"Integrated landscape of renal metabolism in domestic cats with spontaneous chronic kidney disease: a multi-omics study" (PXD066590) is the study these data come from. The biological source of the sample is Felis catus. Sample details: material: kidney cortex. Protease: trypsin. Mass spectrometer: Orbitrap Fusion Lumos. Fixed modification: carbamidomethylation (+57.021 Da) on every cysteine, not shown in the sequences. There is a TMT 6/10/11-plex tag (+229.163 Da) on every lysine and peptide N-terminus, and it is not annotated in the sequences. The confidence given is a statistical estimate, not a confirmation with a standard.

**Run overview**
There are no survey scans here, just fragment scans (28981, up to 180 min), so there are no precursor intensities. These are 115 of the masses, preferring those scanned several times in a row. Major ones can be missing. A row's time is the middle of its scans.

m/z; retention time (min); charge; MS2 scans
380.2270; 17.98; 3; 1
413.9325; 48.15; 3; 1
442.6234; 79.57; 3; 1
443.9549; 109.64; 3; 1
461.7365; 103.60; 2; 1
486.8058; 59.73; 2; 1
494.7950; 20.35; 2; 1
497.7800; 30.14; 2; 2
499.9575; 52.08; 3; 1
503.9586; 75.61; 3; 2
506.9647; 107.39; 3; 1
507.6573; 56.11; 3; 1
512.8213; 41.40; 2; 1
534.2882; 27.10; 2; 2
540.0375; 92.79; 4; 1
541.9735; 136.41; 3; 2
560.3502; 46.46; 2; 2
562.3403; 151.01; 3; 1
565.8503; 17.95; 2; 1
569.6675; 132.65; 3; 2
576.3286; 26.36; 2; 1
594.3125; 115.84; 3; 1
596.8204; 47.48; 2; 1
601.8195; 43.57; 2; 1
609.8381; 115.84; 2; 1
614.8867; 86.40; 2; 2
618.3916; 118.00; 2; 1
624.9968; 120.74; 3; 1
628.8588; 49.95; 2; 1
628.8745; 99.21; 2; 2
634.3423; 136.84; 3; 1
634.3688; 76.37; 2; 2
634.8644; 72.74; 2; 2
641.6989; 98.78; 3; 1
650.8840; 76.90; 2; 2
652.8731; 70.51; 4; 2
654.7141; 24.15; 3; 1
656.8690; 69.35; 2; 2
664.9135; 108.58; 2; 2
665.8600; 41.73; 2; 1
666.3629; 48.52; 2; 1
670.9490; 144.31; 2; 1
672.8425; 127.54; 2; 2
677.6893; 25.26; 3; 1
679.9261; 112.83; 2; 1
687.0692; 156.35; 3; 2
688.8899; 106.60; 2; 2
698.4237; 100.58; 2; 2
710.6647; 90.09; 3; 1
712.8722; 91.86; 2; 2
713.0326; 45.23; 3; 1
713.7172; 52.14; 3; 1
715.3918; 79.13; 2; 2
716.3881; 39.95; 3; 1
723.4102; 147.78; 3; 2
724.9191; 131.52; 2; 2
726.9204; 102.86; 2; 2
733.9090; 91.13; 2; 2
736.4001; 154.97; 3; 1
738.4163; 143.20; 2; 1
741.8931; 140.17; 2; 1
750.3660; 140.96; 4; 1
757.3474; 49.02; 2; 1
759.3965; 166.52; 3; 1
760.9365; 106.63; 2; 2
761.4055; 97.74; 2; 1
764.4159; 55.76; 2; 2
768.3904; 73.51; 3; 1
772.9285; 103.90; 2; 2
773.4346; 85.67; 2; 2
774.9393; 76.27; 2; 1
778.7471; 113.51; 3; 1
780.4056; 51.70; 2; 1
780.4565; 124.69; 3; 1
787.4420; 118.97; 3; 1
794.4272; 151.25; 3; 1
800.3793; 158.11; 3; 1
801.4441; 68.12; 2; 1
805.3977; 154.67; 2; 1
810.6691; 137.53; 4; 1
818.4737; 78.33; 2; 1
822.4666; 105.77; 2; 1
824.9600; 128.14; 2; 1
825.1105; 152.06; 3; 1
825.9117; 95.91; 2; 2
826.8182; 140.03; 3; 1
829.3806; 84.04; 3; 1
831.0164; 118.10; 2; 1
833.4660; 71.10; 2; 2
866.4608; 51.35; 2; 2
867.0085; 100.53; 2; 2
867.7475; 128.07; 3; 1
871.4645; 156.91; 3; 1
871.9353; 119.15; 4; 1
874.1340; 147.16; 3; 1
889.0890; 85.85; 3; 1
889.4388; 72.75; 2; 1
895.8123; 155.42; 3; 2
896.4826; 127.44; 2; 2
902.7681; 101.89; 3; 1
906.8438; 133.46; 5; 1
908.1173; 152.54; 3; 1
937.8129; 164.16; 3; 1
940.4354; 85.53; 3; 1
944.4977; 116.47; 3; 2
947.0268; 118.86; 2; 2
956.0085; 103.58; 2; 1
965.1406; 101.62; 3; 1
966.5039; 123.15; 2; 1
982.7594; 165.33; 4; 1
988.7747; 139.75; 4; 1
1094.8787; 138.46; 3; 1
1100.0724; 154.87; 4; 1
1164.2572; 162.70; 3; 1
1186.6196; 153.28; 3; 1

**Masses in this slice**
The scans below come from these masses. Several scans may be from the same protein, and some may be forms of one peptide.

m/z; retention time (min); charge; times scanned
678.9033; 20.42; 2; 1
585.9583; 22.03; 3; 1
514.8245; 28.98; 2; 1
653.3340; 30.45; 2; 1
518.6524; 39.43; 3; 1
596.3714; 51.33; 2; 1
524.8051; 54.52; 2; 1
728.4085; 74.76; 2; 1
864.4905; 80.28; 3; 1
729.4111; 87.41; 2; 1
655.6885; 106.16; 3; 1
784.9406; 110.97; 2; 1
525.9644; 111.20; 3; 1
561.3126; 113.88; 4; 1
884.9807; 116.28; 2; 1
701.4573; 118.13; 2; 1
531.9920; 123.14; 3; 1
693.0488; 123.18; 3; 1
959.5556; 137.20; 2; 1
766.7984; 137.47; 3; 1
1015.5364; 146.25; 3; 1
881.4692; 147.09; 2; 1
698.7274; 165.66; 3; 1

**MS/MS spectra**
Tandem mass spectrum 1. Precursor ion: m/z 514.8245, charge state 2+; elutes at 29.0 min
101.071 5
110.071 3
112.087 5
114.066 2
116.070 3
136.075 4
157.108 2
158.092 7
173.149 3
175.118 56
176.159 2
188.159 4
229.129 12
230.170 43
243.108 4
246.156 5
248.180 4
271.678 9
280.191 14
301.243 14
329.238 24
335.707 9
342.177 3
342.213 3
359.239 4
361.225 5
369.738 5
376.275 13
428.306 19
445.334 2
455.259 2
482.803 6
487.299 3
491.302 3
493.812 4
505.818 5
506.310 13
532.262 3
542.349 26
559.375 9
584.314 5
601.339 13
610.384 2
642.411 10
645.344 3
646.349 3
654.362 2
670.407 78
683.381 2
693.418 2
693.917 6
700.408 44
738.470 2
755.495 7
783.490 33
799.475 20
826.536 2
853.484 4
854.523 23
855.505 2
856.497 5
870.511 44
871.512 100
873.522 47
Sequence: VVNQIAR, probability 99%
Source protein: Spectrin beta chain (SPTBN1, A0ABI7VRP5)
Identified fragments:
imm(Q): 101.071
imm(R-NH3): 112.087
y1-H2O: 157.108
y1-NH3: 158.092
y1: 175.118
y2-NH3: 229.129
cleaved tag: 230.170
internal NQ: 243.108
y2: 246.156
a1: 301.243
b1: 329.238
internal VNQ: 342.177
y3-NH3: 342.213
y3: 359.239
b2: 428.306
internal VNQI: 455.259
y4: 487.299
parent-H2O^2+: 505.818
parent-NH3^2+: 506.310
b3: 542.349
y5-NH3: 584.314
y5: 601.339
a4: 642.411
b4: 670.407
y6-NH3: 683.381
y6: 700.408
a5: 755.495
b5: 783.490
a6: 826.536
b6: 854.523

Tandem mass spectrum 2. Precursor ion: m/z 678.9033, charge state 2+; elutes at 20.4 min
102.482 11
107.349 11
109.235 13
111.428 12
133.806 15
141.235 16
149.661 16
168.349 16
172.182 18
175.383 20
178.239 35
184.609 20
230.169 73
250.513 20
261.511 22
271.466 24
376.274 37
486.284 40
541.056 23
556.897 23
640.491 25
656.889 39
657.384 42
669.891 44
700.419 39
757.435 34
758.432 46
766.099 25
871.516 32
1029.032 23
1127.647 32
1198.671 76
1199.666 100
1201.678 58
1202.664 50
Sequence: QQLTGHSK, probability 99%
Source protein: Talin 1 (TLN1, A0ABI7X3T2)
Identified fragments:
cleaved tag: 230.169
y1: 376.274
b2: 486.284
y4: 657.384
parent-H2O^2+: 669.891
b4: 700.419
b5: 757.435
y5: 758.432
y6: 871.516

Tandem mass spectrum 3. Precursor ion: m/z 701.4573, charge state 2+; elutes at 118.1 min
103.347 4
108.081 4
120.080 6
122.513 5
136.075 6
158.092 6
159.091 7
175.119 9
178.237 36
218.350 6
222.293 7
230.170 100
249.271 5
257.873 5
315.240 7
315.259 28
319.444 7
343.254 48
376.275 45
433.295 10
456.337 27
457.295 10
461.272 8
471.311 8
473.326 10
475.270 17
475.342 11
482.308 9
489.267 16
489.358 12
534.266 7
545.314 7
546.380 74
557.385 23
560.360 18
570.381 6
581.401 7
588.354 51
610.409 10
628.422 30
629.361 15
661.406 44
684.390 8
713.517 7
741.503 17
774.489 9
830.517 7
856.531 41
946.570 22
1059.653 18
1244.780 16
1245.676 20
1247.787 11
Sequence: IITAIN[+0.9840]GIK, probability 99%
Source protein: polyribonucleotide nucleotidyltransferase (PNPT1, A0ABI7VQZ0)
Identified fragments:
cleaved tag: 230.170
a1: 315.259
b1: 343.254
y1: 376.275
b2: 456.337
y2: 489.358
y3: 546.380
b3: 557.385
b4-H2O: 610.409
b4: 628.422
y4: 661.406
b5: 741.503
y5: 774.489
b6: 856.531
y7: 946.570
y8: 1059.653

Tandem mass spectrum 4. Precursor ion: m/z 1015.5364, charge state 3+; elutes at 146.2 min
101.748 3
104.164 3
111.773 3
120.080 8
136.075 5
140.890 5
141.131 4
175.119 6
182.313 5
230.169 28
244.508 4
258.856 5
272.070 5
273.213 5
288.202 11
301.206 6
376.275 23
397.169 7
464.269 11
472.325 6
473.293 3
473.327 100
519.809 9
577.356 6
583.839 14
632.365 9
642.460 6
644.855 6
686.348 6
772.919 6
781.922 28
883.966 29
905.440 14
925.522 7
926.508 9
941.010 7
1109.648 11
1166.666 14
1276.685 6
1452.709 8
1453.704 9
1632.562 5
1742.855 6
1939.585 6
Sequence: ERIPEALAGPPSDFGLFLSDDDPK, probability 90%
Source protein: Talin 1 (TLN1, A0ABI7X3T2)
Identified fragments:
imm(F): 120.080
cleaved tag: 230.169
y1: 376.275
internal PPSD: 397.169
y2: 473.327
b7^2+: 519.809
b9^2+: 583.839
b10^2+: 632.365
y4-NH3: 686.348
b13-H2O^2+: 772.919
b13^2+: 781.922
b15^2+: 883.966
y6: 905.440
b6: 925.522
b8: 1109.648
b9: 1166.666

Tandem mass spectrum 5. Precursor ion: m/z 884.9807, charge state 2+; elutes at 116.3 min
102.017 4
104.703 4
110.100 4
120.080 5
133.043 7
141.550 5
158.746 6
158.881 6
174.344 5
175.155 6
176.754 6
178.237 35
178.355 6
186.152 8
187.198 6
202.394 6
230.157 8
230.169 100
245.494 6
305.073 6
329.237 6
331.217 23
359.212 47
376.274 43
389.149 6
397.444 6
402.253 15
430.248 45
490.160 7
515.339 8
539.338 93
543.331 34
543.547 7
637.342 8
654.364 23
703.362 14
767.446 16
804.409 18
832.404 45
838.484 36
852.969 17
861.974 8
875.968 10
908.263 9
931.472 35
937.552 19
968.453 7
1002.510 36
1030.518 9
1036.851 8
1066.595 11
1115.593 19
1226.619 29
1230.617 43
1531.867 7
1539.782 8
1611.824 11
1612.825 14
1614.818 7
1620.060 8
Sequence: EAICEVALDYK, probability 99%
Source protein: Spectrin beta chain (SPTBN1, A0ABI7VRP5)
Identified fragments:
imm(C(cam)): 133.043
cleaved tag: 230.169
a1: 331.217
b1: 359.212
y1: 376.274
internal CEV: 389.149
a2: 402.253
b2: 430.248
a3: 515.339
y2: 539.338
b3: 543.331
y3-NH3: 637.342
y3: 654.364
b4: 703.362
y4: 767.446
a5: 804.409
b5: 832.404
y5: 838.484
parent-H2O^2+: 875.968
b6: 931.472
y6: 937.552
b7: 1002.510
y7: 1066.595
b8: 1115.593
y8: 1226.619
b9: 1230.617

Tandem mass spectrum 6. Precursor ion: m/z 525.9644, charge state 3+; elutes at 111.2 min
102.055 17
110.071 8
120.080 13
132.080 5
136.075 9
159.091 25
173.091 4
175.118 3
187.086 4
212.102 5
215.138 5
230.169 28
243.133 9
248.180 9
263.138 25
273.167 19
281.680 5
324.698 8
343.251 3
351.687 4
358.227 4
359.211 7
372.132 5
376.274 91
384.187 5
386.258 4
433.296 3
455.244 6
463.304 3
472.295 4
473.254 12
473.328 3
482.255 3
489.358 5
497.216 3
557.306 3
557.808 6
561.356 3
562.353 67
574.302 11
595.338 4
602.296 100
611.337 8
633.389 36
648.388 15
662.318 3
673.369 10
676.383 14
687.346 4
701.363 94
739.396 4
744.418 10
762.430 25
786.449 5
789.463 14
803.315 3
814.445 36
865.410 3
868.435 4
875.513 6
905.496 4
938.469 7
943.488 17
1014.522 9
Sequence: ENEVLEAWK, probability 99%
Source protein: Spectrin beta chain (SPTBN1, A0ABI7VRP5)
Identified fragments:
imm(E): 102.055
imm(W): 159.091
internal LE-CO: 215.138
cleaved tag: 230.169
internal LE: 243.133
y2-NH3^2+: 273.167
y2^2+: 281.680
b1: 359.211
y1: 376.274
b2-H2O: 455.244
b2: 473.254
y2: 562.353
a3: 574.302
b3: 602.296
y3: 633.389
a4: 673.369
b4: 701.363
y4-H2O: 744.418
y4: 762.430
a5: 786.449
b5: 814.445
y5: 875.513
b6: 943.488
b7: 1014.522

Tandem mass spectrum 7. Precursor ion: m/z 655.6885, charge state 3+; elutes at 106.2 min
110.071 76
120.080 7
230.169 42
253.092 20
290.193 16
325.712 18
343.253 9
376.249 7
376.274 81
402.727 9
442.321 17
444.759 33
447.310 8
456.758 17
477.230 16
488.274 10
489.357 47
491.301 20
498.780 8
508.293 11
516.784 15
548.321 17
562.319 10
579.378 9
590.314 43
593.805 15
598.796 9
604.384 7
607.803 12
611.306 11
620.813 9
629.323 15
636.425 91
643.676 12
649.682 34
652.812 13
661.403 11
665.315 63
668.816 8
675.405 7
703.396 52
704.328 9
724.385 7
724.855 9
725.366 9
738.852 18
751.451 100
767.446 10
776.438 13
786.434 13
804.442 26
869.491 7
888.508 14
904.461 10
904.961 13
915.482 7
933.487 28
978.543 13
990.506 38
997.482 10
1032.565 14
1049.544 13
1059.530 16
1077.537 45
Sequence: CSLLTEGSHDFLK, probability 99%
Source protein: Uncharacterized protein (A0ABI8ALF3)
Identified fragments:
imm(H): 110.071
imm(F): 120.080
cleaved tag: 230.169
internal HD: 253.092
y1: 376.274
y5^2+: 444.759
b2: 477.230
y6^2+: 488.274
y2: 489.357
y7^2+: 516.784
a3: 562.319
b3: 590.314
b9-H2O^2+: 598.796
b9^2+: 607.803
y3: 636.425
parent-H2O^3+: 649.682
b10^2+: 665.315
a4: 675.405
b4: 703.396
b11^2+: 738.852
y4: 751.451
b5-H2O: 786.434
b5: 804.442
y5: 888.508
b6-H2O: 915.482
b6: 933.487
b7: 990.506
y7: 1032.565
a8: 1049.544
b8-H2O: 1059.530
b8: 1077.537

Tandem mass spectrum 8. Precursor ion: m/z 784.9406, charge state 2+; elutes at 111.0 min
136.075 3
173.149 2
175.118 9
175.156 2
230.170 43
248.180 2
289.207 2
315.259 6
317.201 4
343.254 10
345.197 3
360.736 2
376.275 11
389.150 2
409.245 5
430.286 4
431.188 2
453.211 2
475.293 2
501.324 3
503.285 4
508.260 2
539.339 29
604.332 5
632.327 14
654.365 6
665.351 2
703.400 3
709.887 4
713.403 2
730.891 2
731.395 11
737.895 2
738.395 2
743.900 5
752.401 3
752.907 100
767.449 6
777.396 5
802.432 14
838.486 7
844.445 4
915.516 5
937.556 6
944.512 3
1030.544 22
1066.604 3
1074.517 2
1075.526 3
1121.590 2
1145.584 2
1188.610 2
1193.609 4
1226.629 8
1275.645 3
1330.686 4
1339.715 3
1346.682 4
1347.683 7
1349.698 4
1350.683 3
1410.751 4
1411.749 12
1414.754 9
Against scan 5, the neutral mass is about 200.08 Da lighter. The peaks in common include that scan's y1, y2, y3, y4, y5, y6, y7 and y8. Moved by the same mass: scan 5's b3 to 343.254 (b1 here), b4 to 503.285 (b2 here), b5 to 632.327 (b3 here), b6 to 731.395 (b4 here), b7 to 802.432 (b5 here).
Sequence: ICEVALDYK, probability 99%
Source protein: Spectrin beta chain (SPTBN1, A0ABI7VRP5)
Identified fragments:
imm(Y): 136.075
cleaved tag: 230.170
a1: 315.259
b1: 343.254
y1: 376.275
internal CEV: 389.150
a2: 475.293
b2: 503.285
y2: 539.339
a3: 604.332
b3: 632.327
y3: 654.365
a4: 703.400
b4: 731.395
y4: 767.449
b5: 802.432
y5: 838.486
b6: 915.516
y6: 937.556
b7: 1030.544
y7: 1066.604
b8: 1193.609
y8: 1226.629

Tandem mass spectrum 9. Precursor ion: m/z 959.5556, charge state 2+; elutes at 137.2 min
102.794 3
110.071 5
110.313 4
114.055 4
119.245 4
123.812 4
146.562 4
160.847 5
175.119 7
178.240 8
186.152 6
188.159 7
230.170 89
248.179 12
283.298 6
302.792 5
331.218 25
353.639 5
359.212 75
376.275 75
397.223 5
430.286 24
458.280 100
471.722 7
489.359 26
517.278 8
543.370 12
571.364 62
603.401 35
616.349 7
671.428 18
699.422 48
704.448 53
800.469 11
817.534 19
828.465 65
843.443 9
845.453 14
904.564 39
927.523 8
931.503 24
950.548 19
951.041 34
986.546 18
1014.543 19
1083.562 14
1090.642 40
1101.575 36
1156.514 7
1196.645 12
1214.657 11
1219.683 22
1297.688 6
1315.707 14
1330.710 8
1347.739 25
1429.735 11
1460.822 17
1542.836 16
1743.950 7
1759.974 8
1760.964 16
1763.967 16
Sequence: EVIQEWSLTNIK, probability 99%
Source protein: Talin 1 (TLN1, A0ABI7X3T2)
Identified fragments:
cleaved tag: 230.170
a1: 331.218
b1: 359.212
y1: 376.275
a2: 430.286
b2: 458.280
y2: 489.359
a3: 543.370
b3: 571.364
y3: 603.401
a4: 671.428
b4: 699.422
y4: 704.448
a5: 800.469
y5: 817.534
b5: 828.465
y6: 904.564
parent-H2O^2+: 950.548
parent-NH3^2+: 951.041
a6: 986.546
b6: 1014.543
b7-H2O: 1083.562
y7: 1090.642
b7: 1101.575
b8-H2O: 1196.645
b8: 1214.657
y8: 1219.683
b9-H2O: 1297.688
b9: 1315.707
y9-NH3: 1330.710
y9: 1347.739
y10: 1460.822
b11: 1542.836

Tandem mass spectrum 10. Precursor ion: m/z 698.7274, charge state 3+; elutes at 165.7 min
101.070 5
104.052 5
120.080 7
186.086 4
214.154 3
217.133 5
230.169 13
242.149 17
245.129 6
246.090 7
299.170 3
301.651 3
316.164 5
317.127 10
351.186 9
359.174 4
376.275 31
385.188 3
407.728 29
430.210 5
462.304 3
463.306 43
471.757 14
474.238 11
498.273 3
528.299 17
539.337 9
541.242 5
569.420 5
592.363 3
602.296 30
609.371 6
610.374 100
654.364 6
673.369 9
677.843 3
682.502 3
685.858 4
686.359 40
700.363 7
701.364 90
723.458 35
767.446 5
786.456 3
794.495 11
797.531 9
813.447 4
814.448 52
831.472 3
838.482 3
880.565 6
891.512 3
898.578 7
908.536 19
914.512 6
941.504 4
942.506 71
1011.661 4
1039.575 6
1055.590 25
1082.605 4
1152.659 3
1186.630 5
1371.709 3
Sequence: EDQVIQLMNAIFSK, probability 99%
Source protein: Dolichyl-diphosphooligosaccharide--protein glycosyltransferase subunit 2 (RPN2, A0ABI8AH34)
Identified fragments:
imm(Q): 101.070
imm(M): 104.052
imm(F): 120.080
internal NA: 186.086
internal IQ-CO: 214.154
cleaved tag: 230.169
internal IQ: 242.149
internal LM: 245.129
internal MN: 246.090
internal NAI: 299.170
internal MNA: 317.127
internal LMN: 359.174
y1: 376.275
internal LMNA: 430.210
y2: 463.306
b2: 474.238
y3-H2O: 592.363
b3: 602.296
y3: 610.374
a4: 673.369
b4: 701.364
y4: 723.458
a5: 786.456
y5: 794.495
b5: 814.448
y6-NH3: 891.512
y6: 908.536
a6: 914.512
b6: 942.506
y7: 1039.575
b7: 1055.590
y8: 1152.659
b8: 1186.630
b10: 1371.709

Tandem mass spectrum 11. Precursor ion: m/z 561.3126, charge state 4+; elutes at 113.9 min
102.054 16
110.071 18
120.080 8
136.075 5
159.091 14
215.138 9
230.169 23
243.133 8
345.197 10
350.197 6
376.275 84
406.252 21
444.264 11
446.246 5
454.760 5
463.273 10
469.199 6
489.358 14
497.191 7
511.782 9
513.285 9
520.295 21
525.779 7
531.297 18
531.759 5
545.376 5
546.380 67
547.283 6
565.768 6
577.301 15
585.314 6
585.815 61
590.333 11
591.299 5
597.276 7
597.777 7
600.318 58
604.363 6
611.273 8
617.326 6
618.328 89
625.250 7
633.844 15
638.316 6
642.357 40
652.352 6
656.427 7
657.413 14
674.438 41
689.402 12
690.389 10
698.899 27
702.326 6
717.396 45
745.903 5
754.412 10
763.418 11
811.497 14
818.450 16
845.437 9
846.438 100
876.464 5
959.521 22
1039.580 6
Sequence: DVSSVELLMNNHQGIK, probability 99%
Source protein: Spectrin beta chain (SPTBN1, A0ABI7VRP5)
Identified fragments:
imm(E): 102.054
imm(H): 110.071
internal EL-CO: 215.138
cleaved tag: 230.169
internal EL: 243.133
b1: 345.197
y1: 376.275
y5^2+: 406.252
b2: 444.264
y6-NH3^2+: 454.760
y6^2+: 463.273
y2: 489.358
internal MNNH: 497.191
y7-NH3^2+: 511.782
b3-H2O: 513.285
y7^2+: 520.295
b3: 531.297
y3: 546.380
y8-NH3^2+: 577.301
y8^2+: 585.815
a4: 590.333
b4: 618.328
y9-NH3^2+: 633.844
y9^2+: 642.357
y4-H2O: 656.427
y4-NH3: 657.413
y4: 674.438
a5: 689.402
y10-NH3^2+: 690.389
y10^2+: 698.899
b5: 717.396
y11-H2O^2+: 754.412
y11^2+: 763.418
y5: 811.497
b6: 846.438
b7: 959.521
y7: 1039.580

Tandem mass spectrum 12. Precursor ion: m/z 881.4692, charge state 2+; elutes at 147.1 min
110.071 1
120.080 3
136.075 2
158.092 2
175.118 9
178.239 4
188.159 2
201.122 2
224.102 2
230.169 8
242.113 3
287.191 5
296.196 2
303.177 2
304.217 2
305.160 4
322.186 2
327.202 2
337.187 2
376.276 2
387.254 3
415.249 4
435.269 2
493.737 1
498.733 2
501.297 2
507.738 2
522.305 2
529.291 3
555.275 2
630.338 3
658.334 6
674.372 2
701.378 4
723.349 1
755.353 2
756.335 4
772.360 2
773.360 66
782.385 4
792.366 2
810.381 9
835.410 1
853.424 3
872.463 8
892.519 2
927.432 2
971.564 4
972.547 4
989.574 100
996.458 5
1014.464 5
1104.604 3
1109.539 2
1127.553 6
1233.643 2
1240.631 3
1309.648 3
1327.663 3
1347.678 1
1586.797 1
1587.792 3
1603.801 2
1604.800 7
Sequence: GQNEDPGSLLSLFR, probability 99%
Source protein: Glycosyl hydrolase family 13 catalytic domain-containing protein (SLC3A2, A0ABI8A966)
Identified fragments:
imm(F): 120.080
y1-NH3: 158.092
y1: 175.118
internal SL: 201.122
internal PGS-H2O: 224.102
cleaved tag: 230.169
internal PGS: 242.113
b1: 287.191
y2-NH3: 305.160
y2: 322.186
a2: 387.254
b2: 415.249
y3: 435.269
a3: 501.297
y4: 522.305
b3: 529.291
a4: 630.338
b4: 658.334
b5-H2O: 755.353
b5-NH3: 756.335
b5: 773.360
parent-H2O^2+: 872.463
y8: 892.519
b7: 927.432
y9-H2O: 971.564
y9-NH3: 972.547
y9: 989.574
b8-H2O: 996.458
b8: 1014.464
y10: 1104.604
b9-H2O: 1109.539
b9: 1127.553
y11: 1233.643
b10: 1240.631
b11-H2O: 1309.648
b11: 1327.663
y12: 1347.678

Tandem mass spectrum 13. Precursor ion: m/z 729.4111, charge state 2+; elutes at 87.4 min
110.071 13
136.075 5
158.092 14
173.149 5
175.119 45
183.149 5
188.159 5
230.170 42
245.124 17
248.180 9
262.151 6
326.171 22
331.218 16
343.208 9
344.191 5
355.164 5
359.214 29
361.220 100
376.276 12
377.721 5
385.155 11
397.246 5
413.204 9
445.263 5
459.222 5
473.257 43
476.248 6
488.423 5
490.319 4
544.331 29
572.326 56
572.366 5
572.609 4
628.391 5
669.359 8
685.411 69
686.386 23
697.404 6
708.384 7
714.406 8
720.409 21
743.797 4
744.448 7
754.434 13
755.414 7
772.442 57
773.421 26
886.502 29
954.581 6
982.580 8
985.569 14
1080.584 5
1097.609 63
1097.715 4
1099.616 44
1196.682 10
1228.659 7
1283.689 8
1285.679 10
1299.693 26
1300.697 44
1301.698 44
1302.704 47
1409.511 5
Sequence: ENVISPLDVSR, probability 99%
Source protein: LDL receptor related protein associated protein 1 (LRPAP1, A0ABI7ZB08)
Identified fragments:
y1-NH3: 158.092
y1: 175.119
cleaved tag: 230.170
y2-NH3: 245.124
y2: 262.151
internal PLD: 326.171
a1: 331.218
y3-H2O: 343.208
y3-NH3: 344.191
b1: 359.214
y3: 361.220
internal VISP: 397.246
internal SPLD: 413.204
a2: 445.263
y4-NH3: 459.222
b2: 473.257
y4: 476.248
a3: 544.331
b3: 572.326
y6-NH3: 669.359
b4: 685.411
y6: 686.386
parent-H2O^2+: 720.409
a5: 744.448
b5-H2O: 754.434
b5-NH3: 755.414
b5: 772.442
y7: 773.421
y8: 886.502
a7: 954.581
b7: 982.580
y9: 985.569
b8-NH3: 1080.584
b8: 1097.609
y10: 1099.616
b9: 1196.682

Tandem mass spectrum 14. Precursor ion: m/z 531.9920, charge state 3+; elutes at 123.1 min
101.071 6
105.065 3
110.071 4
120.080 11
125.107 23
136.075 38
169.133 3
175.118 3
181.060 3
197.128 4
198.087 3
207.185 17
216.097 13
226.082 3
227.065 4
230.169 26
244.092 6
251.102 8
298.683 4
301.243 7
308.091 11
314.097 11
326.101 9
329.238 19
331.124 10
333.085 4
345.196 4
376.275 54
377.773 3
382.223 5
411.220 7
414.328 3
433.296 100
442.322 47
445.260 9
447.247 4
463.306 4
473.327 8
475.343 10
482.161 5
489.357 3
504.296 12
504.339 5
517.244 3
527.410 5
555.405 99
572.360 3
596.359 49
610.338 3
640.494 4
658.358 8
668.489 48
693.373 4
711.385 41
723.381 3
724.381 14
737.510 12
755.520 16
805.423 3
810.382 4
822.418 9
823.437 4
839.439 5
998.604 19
Sequence: VLLLSQDYGK, probability 99%
Source protein: Spectrin beta chain (SPTBN1, A0ABI7VRP5)
Identified fragments:
imm(Q): 101.071
imm(Y): 136.075
internal SQ-H2O: 198.087
internal SQ: 216.097
cleaved tag: 230.169
internal QD: 244.092
y3^2+: 298.683
a1: 301.243
b1: 329.238
internal SQD: 331.124
y1: 376.275
y5-H2O^2+: 411.220
a2: 414.328
y2: 433.296
b2: 442.322
a3: 527.410
b3: 555.405
y3: 596.359
a4: 640.494
b4: 668.489
y4-H2O: 693.373
y4: 711.385
b5-H2O: 737.510
b5: 755.520
y5-NH3: 822.418
y5: 839.439
b7: 998.604

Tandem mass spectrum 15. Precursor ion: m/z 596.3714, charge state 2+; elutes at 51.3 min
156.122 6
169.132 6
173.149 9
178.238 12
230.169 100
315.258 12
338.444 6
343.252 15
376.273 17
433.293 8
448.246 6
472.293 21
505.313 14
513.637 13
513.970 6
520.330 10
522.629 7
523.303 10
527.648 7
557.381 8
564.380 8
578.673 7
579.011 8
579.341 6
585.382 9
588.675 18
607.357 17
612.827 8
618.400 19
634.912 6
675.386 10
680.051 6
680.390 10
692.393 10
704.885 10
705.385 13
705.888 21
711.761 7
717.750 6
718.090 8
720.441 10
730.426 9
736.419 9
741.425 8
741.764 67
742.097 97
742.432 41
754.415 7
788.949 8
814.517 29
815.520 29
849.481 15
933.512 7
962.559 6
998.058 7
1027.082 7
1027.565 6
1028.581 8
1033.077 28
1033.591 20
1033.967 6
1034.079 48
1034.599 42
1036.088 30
Sequence: LEISSGK, probability 90%
Source protein: polyribonucleotide nucleotidyltransferase (PNPT1, A0ABI7VQZ0)
Identified fragments:
cleaved tag: 230.169
a1: 315.258
b1: 343.252
y1: 376.273
y2: 433.293
b2: 472.293
y3: 520.330
a3: 557.381
b3: 585.382
y4: 607.357
y5: 720.441
b5-H2O: 741.425
y6: 849.481

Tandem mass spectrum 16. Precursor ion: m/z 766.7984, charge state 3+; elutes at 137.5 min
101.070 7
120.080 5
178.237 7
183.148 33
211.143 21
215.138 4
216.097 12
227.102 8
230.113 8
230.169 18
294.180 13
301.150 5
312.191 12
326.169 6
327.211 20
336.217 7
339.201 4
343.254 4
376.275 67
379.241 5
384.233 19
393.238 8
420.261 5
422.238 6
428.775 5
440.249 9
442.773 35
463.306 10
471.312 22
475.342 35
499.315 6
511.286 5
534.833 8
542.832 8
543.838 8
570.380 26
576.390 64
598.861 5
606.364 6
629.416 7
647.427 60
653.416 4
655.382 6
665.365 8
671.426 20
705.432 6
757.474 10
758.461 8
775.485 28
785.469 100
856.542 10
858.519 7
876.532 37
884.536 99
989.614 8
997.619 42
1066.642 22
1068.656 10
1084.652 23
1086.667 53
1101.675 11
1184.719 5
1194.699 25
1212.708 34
Sequence: LQVTNVLSQPLTQATVK, probability 99%
Source protein: Dolichyl-diphosphooligosaccharide--protein glycosyltransferase subunit 2 (RPN2, A0ABI8AH34)
Identified fragments:
imm(Q): 101.070
internal PL-CO: 183.148
internal PL: 211.143
internal LT: 215.138
internal TN: 216.097
internal TQ: 230.113
cleaved tag: 230.169
internal PLT-H2O: 294.180
internal TQA: 301.150
internal PLT: 312.191
internal QPL: 339.201
b1: 343.254
y1: 376.275
y5-H2O^2+: 379.241
internal QPLT: 440.249
b2: 471.312
y2: 475.342
internal PLTQA: 511.286
y8-H2O^2+: 534.833
y8^2+: 543.838
b3: 570.380
y3: 576.390
y9-H2O^2+: 598.861
y4-H2O: 629.416
y4: 647.427
b4-H2O: 653.416
b4: 671.426
a5: 757.474
y5-NH3: 758.461
y5: 775.485
b5: 785.469
a6: 856.542
y6-H2O: 858.519
y6: 876.532
b6: 884.536
y7: 989.614
b7: 997.619
b8-H2O: 1066.642
y8-H2O: 1068.656
b8: 1084.652
y8: 1086.667
a9: 1184.719
b9-H2O: 1194.699
b9: 1212.708

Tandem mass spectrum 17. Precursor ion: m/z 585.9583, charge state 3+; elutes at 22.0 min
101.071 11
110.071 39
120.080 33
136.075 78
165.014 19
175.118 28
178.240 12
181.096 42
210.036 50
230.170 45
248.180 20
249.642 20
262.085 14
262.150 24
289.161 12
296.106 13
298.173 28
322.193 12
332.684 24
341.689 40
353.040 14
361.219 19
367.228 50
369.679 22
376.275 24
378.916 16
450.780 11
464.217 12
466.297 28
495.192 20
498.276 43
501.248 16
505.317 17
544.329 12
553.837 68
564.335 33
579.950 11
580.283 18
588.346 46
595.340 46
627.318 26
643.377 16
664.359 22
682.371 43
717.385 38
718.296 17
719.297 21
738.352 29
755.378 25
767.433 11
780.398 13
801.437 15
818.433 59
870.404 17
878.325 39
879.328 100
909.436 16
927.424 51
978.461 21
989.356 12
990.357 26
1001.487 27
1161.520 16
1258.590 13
Sequence: HVESFGDQEHVSR, probability 99%
Source protein: LDL receptor related protein associated protein 1 (LRPAP1, A0ABI7ZB08)
Identified fragments:
imm(Q): 101.071
imm(H): 110.071
imm(F): 120.080
y1: 175.118
cleaved tag: 230.170
y4^2+: 249.642
y2: 262.150
b3^2+: 298.173
b4-H2O^2+: 332.684
b4^2+: 341.689
y3: 361.219
b1: 367.228
y6-NH3^2+: 369.679
y8^2+: 464.217
b2: 466.297
y4: 498.276
b7^2+: 501.248
parent-H2O^3+: 579.950
parent-NH3^3+: 580.283
b3: 595.340
y5: 627.318
b4-H2O: 664.359
b4: 682.371
y6-NH3: 738.352
y6: 755.378
y7: 870.404
y8: 927.424
b7: 1001.487
y10: 1161.520
b9: 1258.590

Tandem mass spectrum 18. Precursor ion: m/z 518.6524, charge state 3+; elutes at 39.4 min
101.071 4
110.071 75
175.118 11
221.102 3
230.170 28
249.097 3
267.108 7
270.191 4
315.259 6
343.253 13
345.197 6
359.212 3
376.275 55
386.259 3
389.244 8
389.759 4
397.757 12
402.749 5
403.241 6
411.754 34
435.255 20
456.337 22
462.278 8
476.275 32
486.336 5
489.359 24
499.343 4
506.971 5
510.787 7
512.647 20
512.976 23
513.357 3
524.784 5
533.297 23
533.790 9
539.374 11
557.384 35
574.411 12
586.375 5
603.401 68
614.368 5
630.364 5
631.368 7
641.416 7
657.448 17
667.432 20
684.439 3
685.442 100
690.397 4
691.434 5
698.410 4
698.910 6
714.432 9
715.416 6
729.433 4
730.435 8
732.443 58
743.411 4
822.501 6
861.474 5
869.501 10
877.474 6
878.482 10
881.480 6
Sequence: LLTQHENIK, probability 99%
Source protein: Spectrin beta chain (SPTBN1, A0ABI7VRP5)
Identified fragments:
imm(Q): 101.071
imm(H): 110.071
cleaved tag: 230.170
internal HE-H2O: 249.097
internal HE: 267.108
a1: 315.259
b1: 343.253
y1: 376.275
b5-H2O^2+: 402.749
b5-NH3^2+: 403.241
b5^2+: 411.754
y5^2+: 435.255
b2: 456.337
b6^2+: 476.275
y2: 489.359
parent-H2O^3+: 512.647
parent-NH3^3+: 512.976
b7-NH3^2+: 524.784
b7^2+: 533.297
b3-H2O: 539.374
b3: 557.384
y3-NH3: 586.375
y3: 603.401
a4: 657.448
b4-H2O: 667.432
b4: 685.442
y4-H2O: 714.432
y4-NH3: 715.416
y4: 732.443
b5: 822.501
y5: 869.501

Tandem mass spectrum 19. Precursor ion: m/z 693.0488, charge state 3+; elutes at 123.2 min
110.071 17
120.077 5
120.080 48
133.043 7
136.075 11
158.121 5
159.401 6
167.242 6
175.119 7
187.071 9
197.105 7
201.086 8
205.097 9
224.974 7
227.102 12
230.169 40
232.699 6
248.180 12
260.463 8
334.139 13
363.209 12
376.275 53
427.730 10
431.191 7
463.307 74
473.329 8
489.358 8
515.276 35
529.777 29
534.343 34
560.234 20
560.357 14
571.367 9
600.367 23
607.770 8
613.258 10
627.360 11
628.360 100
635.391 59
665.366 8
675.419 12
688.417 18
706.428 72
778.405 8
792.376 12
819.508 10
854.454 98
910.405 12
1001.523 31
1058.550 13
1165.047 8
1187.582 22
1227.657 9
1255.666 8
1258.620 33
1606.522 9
Sequence: NGNLPEFGEAIATASK, probability 99%
Source protein: Talin 1 (TLN1, A0ABI7X3T2)
Identified fragments:
imm(F): 120.080
internal GE: 187.071
internal EA: 201.086
internal FG: 205.097
internal PE: 227.102
cleaved tag: 230.169
internal EFG: 334.139
y1: 376.275
internal PEFG: 431.191
y2: 463.307
b3: 515.276
y3: 534.343
internal PEFGE: 560.234
a4: 600.367
b4: 628.360
y4: 635.391
y5-H2O: 688.417
y5: 706.428
y6: 819.508
b6: 854.454
b7: 1001.523
b8: 1058.550
b9: 1187.582
b10: 1258.620

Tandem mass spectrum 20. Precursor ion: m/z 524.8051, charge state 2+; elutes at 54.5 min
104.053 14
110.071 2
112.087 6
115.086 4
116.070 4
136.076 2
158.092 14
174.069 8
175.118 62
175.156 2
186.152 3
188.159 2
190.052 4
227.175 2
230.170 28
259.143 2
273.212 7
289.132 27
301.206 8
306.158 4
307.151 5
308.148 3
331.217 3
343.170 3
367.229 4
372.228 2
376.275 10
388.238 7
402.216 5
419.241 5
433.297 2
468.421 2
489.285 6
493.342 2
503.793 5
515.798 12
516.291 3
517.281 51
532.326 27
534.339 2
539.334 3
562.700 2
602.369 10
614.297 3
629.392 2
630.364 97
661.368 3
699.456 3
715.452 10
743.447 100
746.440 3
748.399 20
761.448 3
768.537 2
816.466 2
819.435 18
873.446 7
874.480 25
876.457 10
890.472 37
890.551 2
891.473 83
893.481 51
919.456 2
Sequence: ASELLMR, probability 99%
Source protein: Spectrin beta chain (SPTBN1, A0ABI7VRP5)
Identified fragments:
imm(M): 104.053
imm(R-NH3): 112.087
y1-NH3: 158.092
y1: 175.118
internal LL: 227.175
cleaved tag: 230.170
a1: 273.212
y2-NH3: 289.132
b1: 301.206
y2: 306.158
b2: 388.238
y3-NH3: 402.216
y3: 419.241
a3: 489.285
parent-H2O^2+: 515.798
parent-NH3^2+: 516.291
b3: 517.281
y4: 532.326
a4: 602.369
b4: 630.364
y5: 661.368
a5: 715.452
b5: 743.447
y6: 748.399
b6: 874.480

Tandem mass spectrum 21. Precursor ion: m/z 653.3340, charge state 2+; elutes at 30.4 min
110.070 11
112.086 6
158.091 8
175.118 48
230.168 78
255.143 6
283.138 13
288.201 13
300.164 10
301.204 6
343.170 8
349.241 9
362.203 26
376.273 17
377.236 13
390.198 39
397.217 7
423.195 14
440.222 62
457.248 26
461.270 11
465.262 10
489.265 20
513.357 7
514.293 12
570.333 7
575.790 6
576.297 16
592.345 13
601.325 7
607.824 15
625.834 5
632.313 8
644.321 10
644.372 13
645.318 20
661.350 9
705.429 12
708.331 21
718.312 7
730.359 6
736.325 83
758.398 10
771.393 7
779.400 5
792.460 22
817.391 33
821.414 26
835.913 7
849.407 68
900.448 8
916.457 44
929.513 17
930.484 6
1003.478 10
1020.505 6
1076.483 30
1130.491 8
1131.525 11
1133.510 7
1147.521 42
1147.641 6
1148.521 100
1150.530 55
Sequence: CVSCLPGQR, probability 99%
Source protein: Talin 1 (TLN1, A0ABI7X3T2)
Identified fragments:
imm(R-NH3): 112.086
y1-NH3: 158.091
y1: 175.118
cleaved tag: 230.168
internal PGQ: 283.138
y3-NH3: 343.170
a1: 362.203
b1: 390.198
y4-NH3: 440.222
y4: 457.248
a2: 461.270
b2: 489.265
y5: 570.333
b3: 576.297
parent-H2O^2+: 644.321
a4: 708.331
b4-H2O: 718.312
y6: 730.359
b4: 736.325
y7: 817.391
a5: 821.414
b5: 849.407
y8: 916.457
b7: 1003.478

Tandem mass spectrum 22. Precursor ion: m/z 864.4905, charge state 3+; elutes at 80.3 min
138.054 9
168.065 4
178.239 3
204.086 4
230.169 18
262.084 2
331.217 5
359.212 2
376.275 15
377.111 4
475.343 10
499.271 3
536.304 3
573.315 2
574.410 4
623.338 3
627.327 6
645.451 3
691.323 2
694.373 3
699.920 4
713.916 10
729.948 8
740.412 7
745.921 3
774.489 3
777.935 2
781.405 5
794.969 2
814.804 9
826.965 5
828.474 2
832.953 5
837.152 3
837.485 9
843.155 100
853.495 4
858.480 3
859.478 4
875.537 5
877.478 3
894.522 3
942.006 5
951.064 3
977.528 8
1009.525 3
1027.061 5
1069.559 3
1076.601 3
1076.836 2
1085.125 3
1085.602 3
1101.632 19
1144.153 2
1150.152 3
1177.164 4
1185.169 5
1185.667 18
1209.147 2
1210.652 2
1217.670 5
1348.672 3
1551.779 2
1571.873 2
Sequence: EGM[+15.9949]QLISEKPETEAVVK, probability 99%
Source protein: Spectrin beta chain (SPTBN1, A0ABI7VRP5)
Identified fragments:
cleaved tag: 230.169
a1: 331.217
b1: 359.212
y1: 376.275
y2: 475.343
b3-CH4SO: 499.271
y3: 574.410
b4-CH4SO: 627.327
y4: 645.451
b4: 691.323
y9^2+: 729.948
b5-CH4SO: 740.412
b9^2+: 745.921
y5: 774.489
parent-CH4SO^3+: 843.155
b6-CH4SO: 853.495
parent-H2O^3+: 858.480
y6: 875.537
y12^2+: 894.522
y13^2+: 951.064
b14^2+: 1009.525
y8: 1101.632

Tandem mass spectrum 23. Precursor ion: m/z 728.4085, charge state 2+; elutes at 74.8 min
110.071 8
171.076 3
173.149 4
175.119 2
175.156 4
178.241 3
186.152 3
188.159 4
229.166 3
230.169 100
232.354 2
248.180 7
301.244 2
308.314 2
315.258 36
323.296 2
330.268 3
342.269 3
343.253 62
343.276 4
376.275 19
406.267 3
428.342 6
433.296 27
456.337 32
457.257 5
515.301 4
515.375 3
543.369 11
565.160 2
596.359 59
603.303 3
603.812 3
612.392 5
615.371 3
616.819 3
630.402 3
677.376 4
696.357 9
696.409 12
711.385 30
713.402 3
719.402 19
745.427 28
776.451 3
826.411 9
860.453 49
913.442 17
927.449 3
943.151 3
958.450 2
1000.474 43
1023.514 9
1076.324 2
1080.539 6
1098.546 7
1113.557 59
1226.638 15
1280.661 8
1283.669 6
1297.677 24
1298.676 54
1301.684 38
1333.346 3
Sequence: ILSSDDYGK, probability 99%
Source protein: Spectrin beta chain (SPTBN1, A0ABI7VRP5)
Identified fragments:
cleaved tag: 230.169
a1: 315.258
b1: 343.253
y1: 376.275
a2: 428.342
y2: 433.296
b2: 456.337
a3: 515.375
b3: 543.369
y3: 596.359
b4-H2O: 612.392
b4: 630.402
y4: 711.385
parent-H2O^2+: 719.402
b5: 745.427
y5: 826.411
b6: 860.453
y6: 913.442
y7: 1000.474
b7: 1023.514
b8: 1080.539
y8: 1113.557

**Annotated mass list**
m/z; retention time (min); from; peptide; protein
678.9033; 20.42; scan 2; QQLTGHSK; TLN1
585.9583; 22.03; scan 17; HVESFGDQEHVSR; LRPAP1
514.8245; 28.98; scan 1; VVNQIAR; SPTBN1
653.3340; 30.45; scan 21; CVSCLPGQR; TLN1
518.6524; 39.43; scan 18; LLTQHENIK; SPTBN1
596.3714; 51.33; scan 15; LEISSGK; PNPT1
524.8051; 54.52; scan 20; ASELLMR; SPTBN1
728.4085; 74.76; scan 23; ILSSDDYGK; SPTBN1
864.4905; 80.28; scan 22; EGM[+15.9949]QLISEKPETEAVVK; SPTBN1
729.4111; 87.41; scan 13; ENVISPLDVSR; LRPAP1
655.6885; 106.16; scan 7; CSLLTEGSHDFLK; Uncharacterized protein (A0ABI8ALF3)
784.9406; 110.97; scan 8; ICEVALDYK; SPTBN1
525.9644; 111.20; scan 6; ENEVLEAWK; SPTBN1
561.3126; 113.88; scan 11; DVSSVELLMNNHQGIK; SPTBN1
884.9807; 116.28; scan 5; EAICEVALDYK; SPTBN1
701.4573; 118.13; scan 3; IITAIN[+0.9840]GIK; PNPT1
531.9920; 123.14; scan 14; VLLLSQDYGK; SPTBN1
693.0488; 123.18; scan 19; NGNLPEFGEAIATASK; TLN1
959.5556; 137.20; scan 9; EVIQEWSLTNIK; TLN1
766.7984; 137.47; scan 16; LQVTNVLSQPLTQATVK; RPN2
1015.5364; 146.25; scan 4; ERIPEALAGPPSDFGLFLSDDDPK; TLN1
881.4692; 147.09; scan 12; GQNEDPGSLLSLFR; SLC3A2
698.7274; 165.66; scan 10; EDQVIQLMNAIFSK; RPN2

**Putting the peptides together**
- Scans 1, 5, 6, 8, 11, 14, 18, 20, 22 and 23: 10 peptides of Spectrin beta chain (SPTBN1, A0ABI7VRP5). These scans cover residues 536-545, 647-655, 894-900, 1087-1095, 1251-1257, 1323-1339, 1873-1881, 1929-1944 and 2246-2256 of its 2351 residues.
- Scans 2, 4, 9, 19 and 21: 5 peptides of Talin 1 (TLN1, A0ABI7X3T2). These scans cover residues 34-57, 346-357, 1199-1207, 1416-1431 and 2267-2274 of its 2541 residues.
- Scans 3 and 15: 2 peptides of polyribonucleotide nucleotidyltransferase (PNPT1, A0ABI7VQZ0). These scans cover residues 56-62 and 395-403 of its 768 residues.
- Scans 10 and 16: 2 peptides of Dolichyl-diphosphooligosaccharide--protein glycosyltransferase subunit 2 (RPN2, A0ABI8AH34). These scans cover residues 272-285 and 332-348 of its 673 residues.
- Scans 13 and 17: 2 peptides of LDL receptor related protein associated protein 1 (LRPAP1, A0ABI7ZB08). These scans cover residues 356-366 and 463-475 of its 513 residues.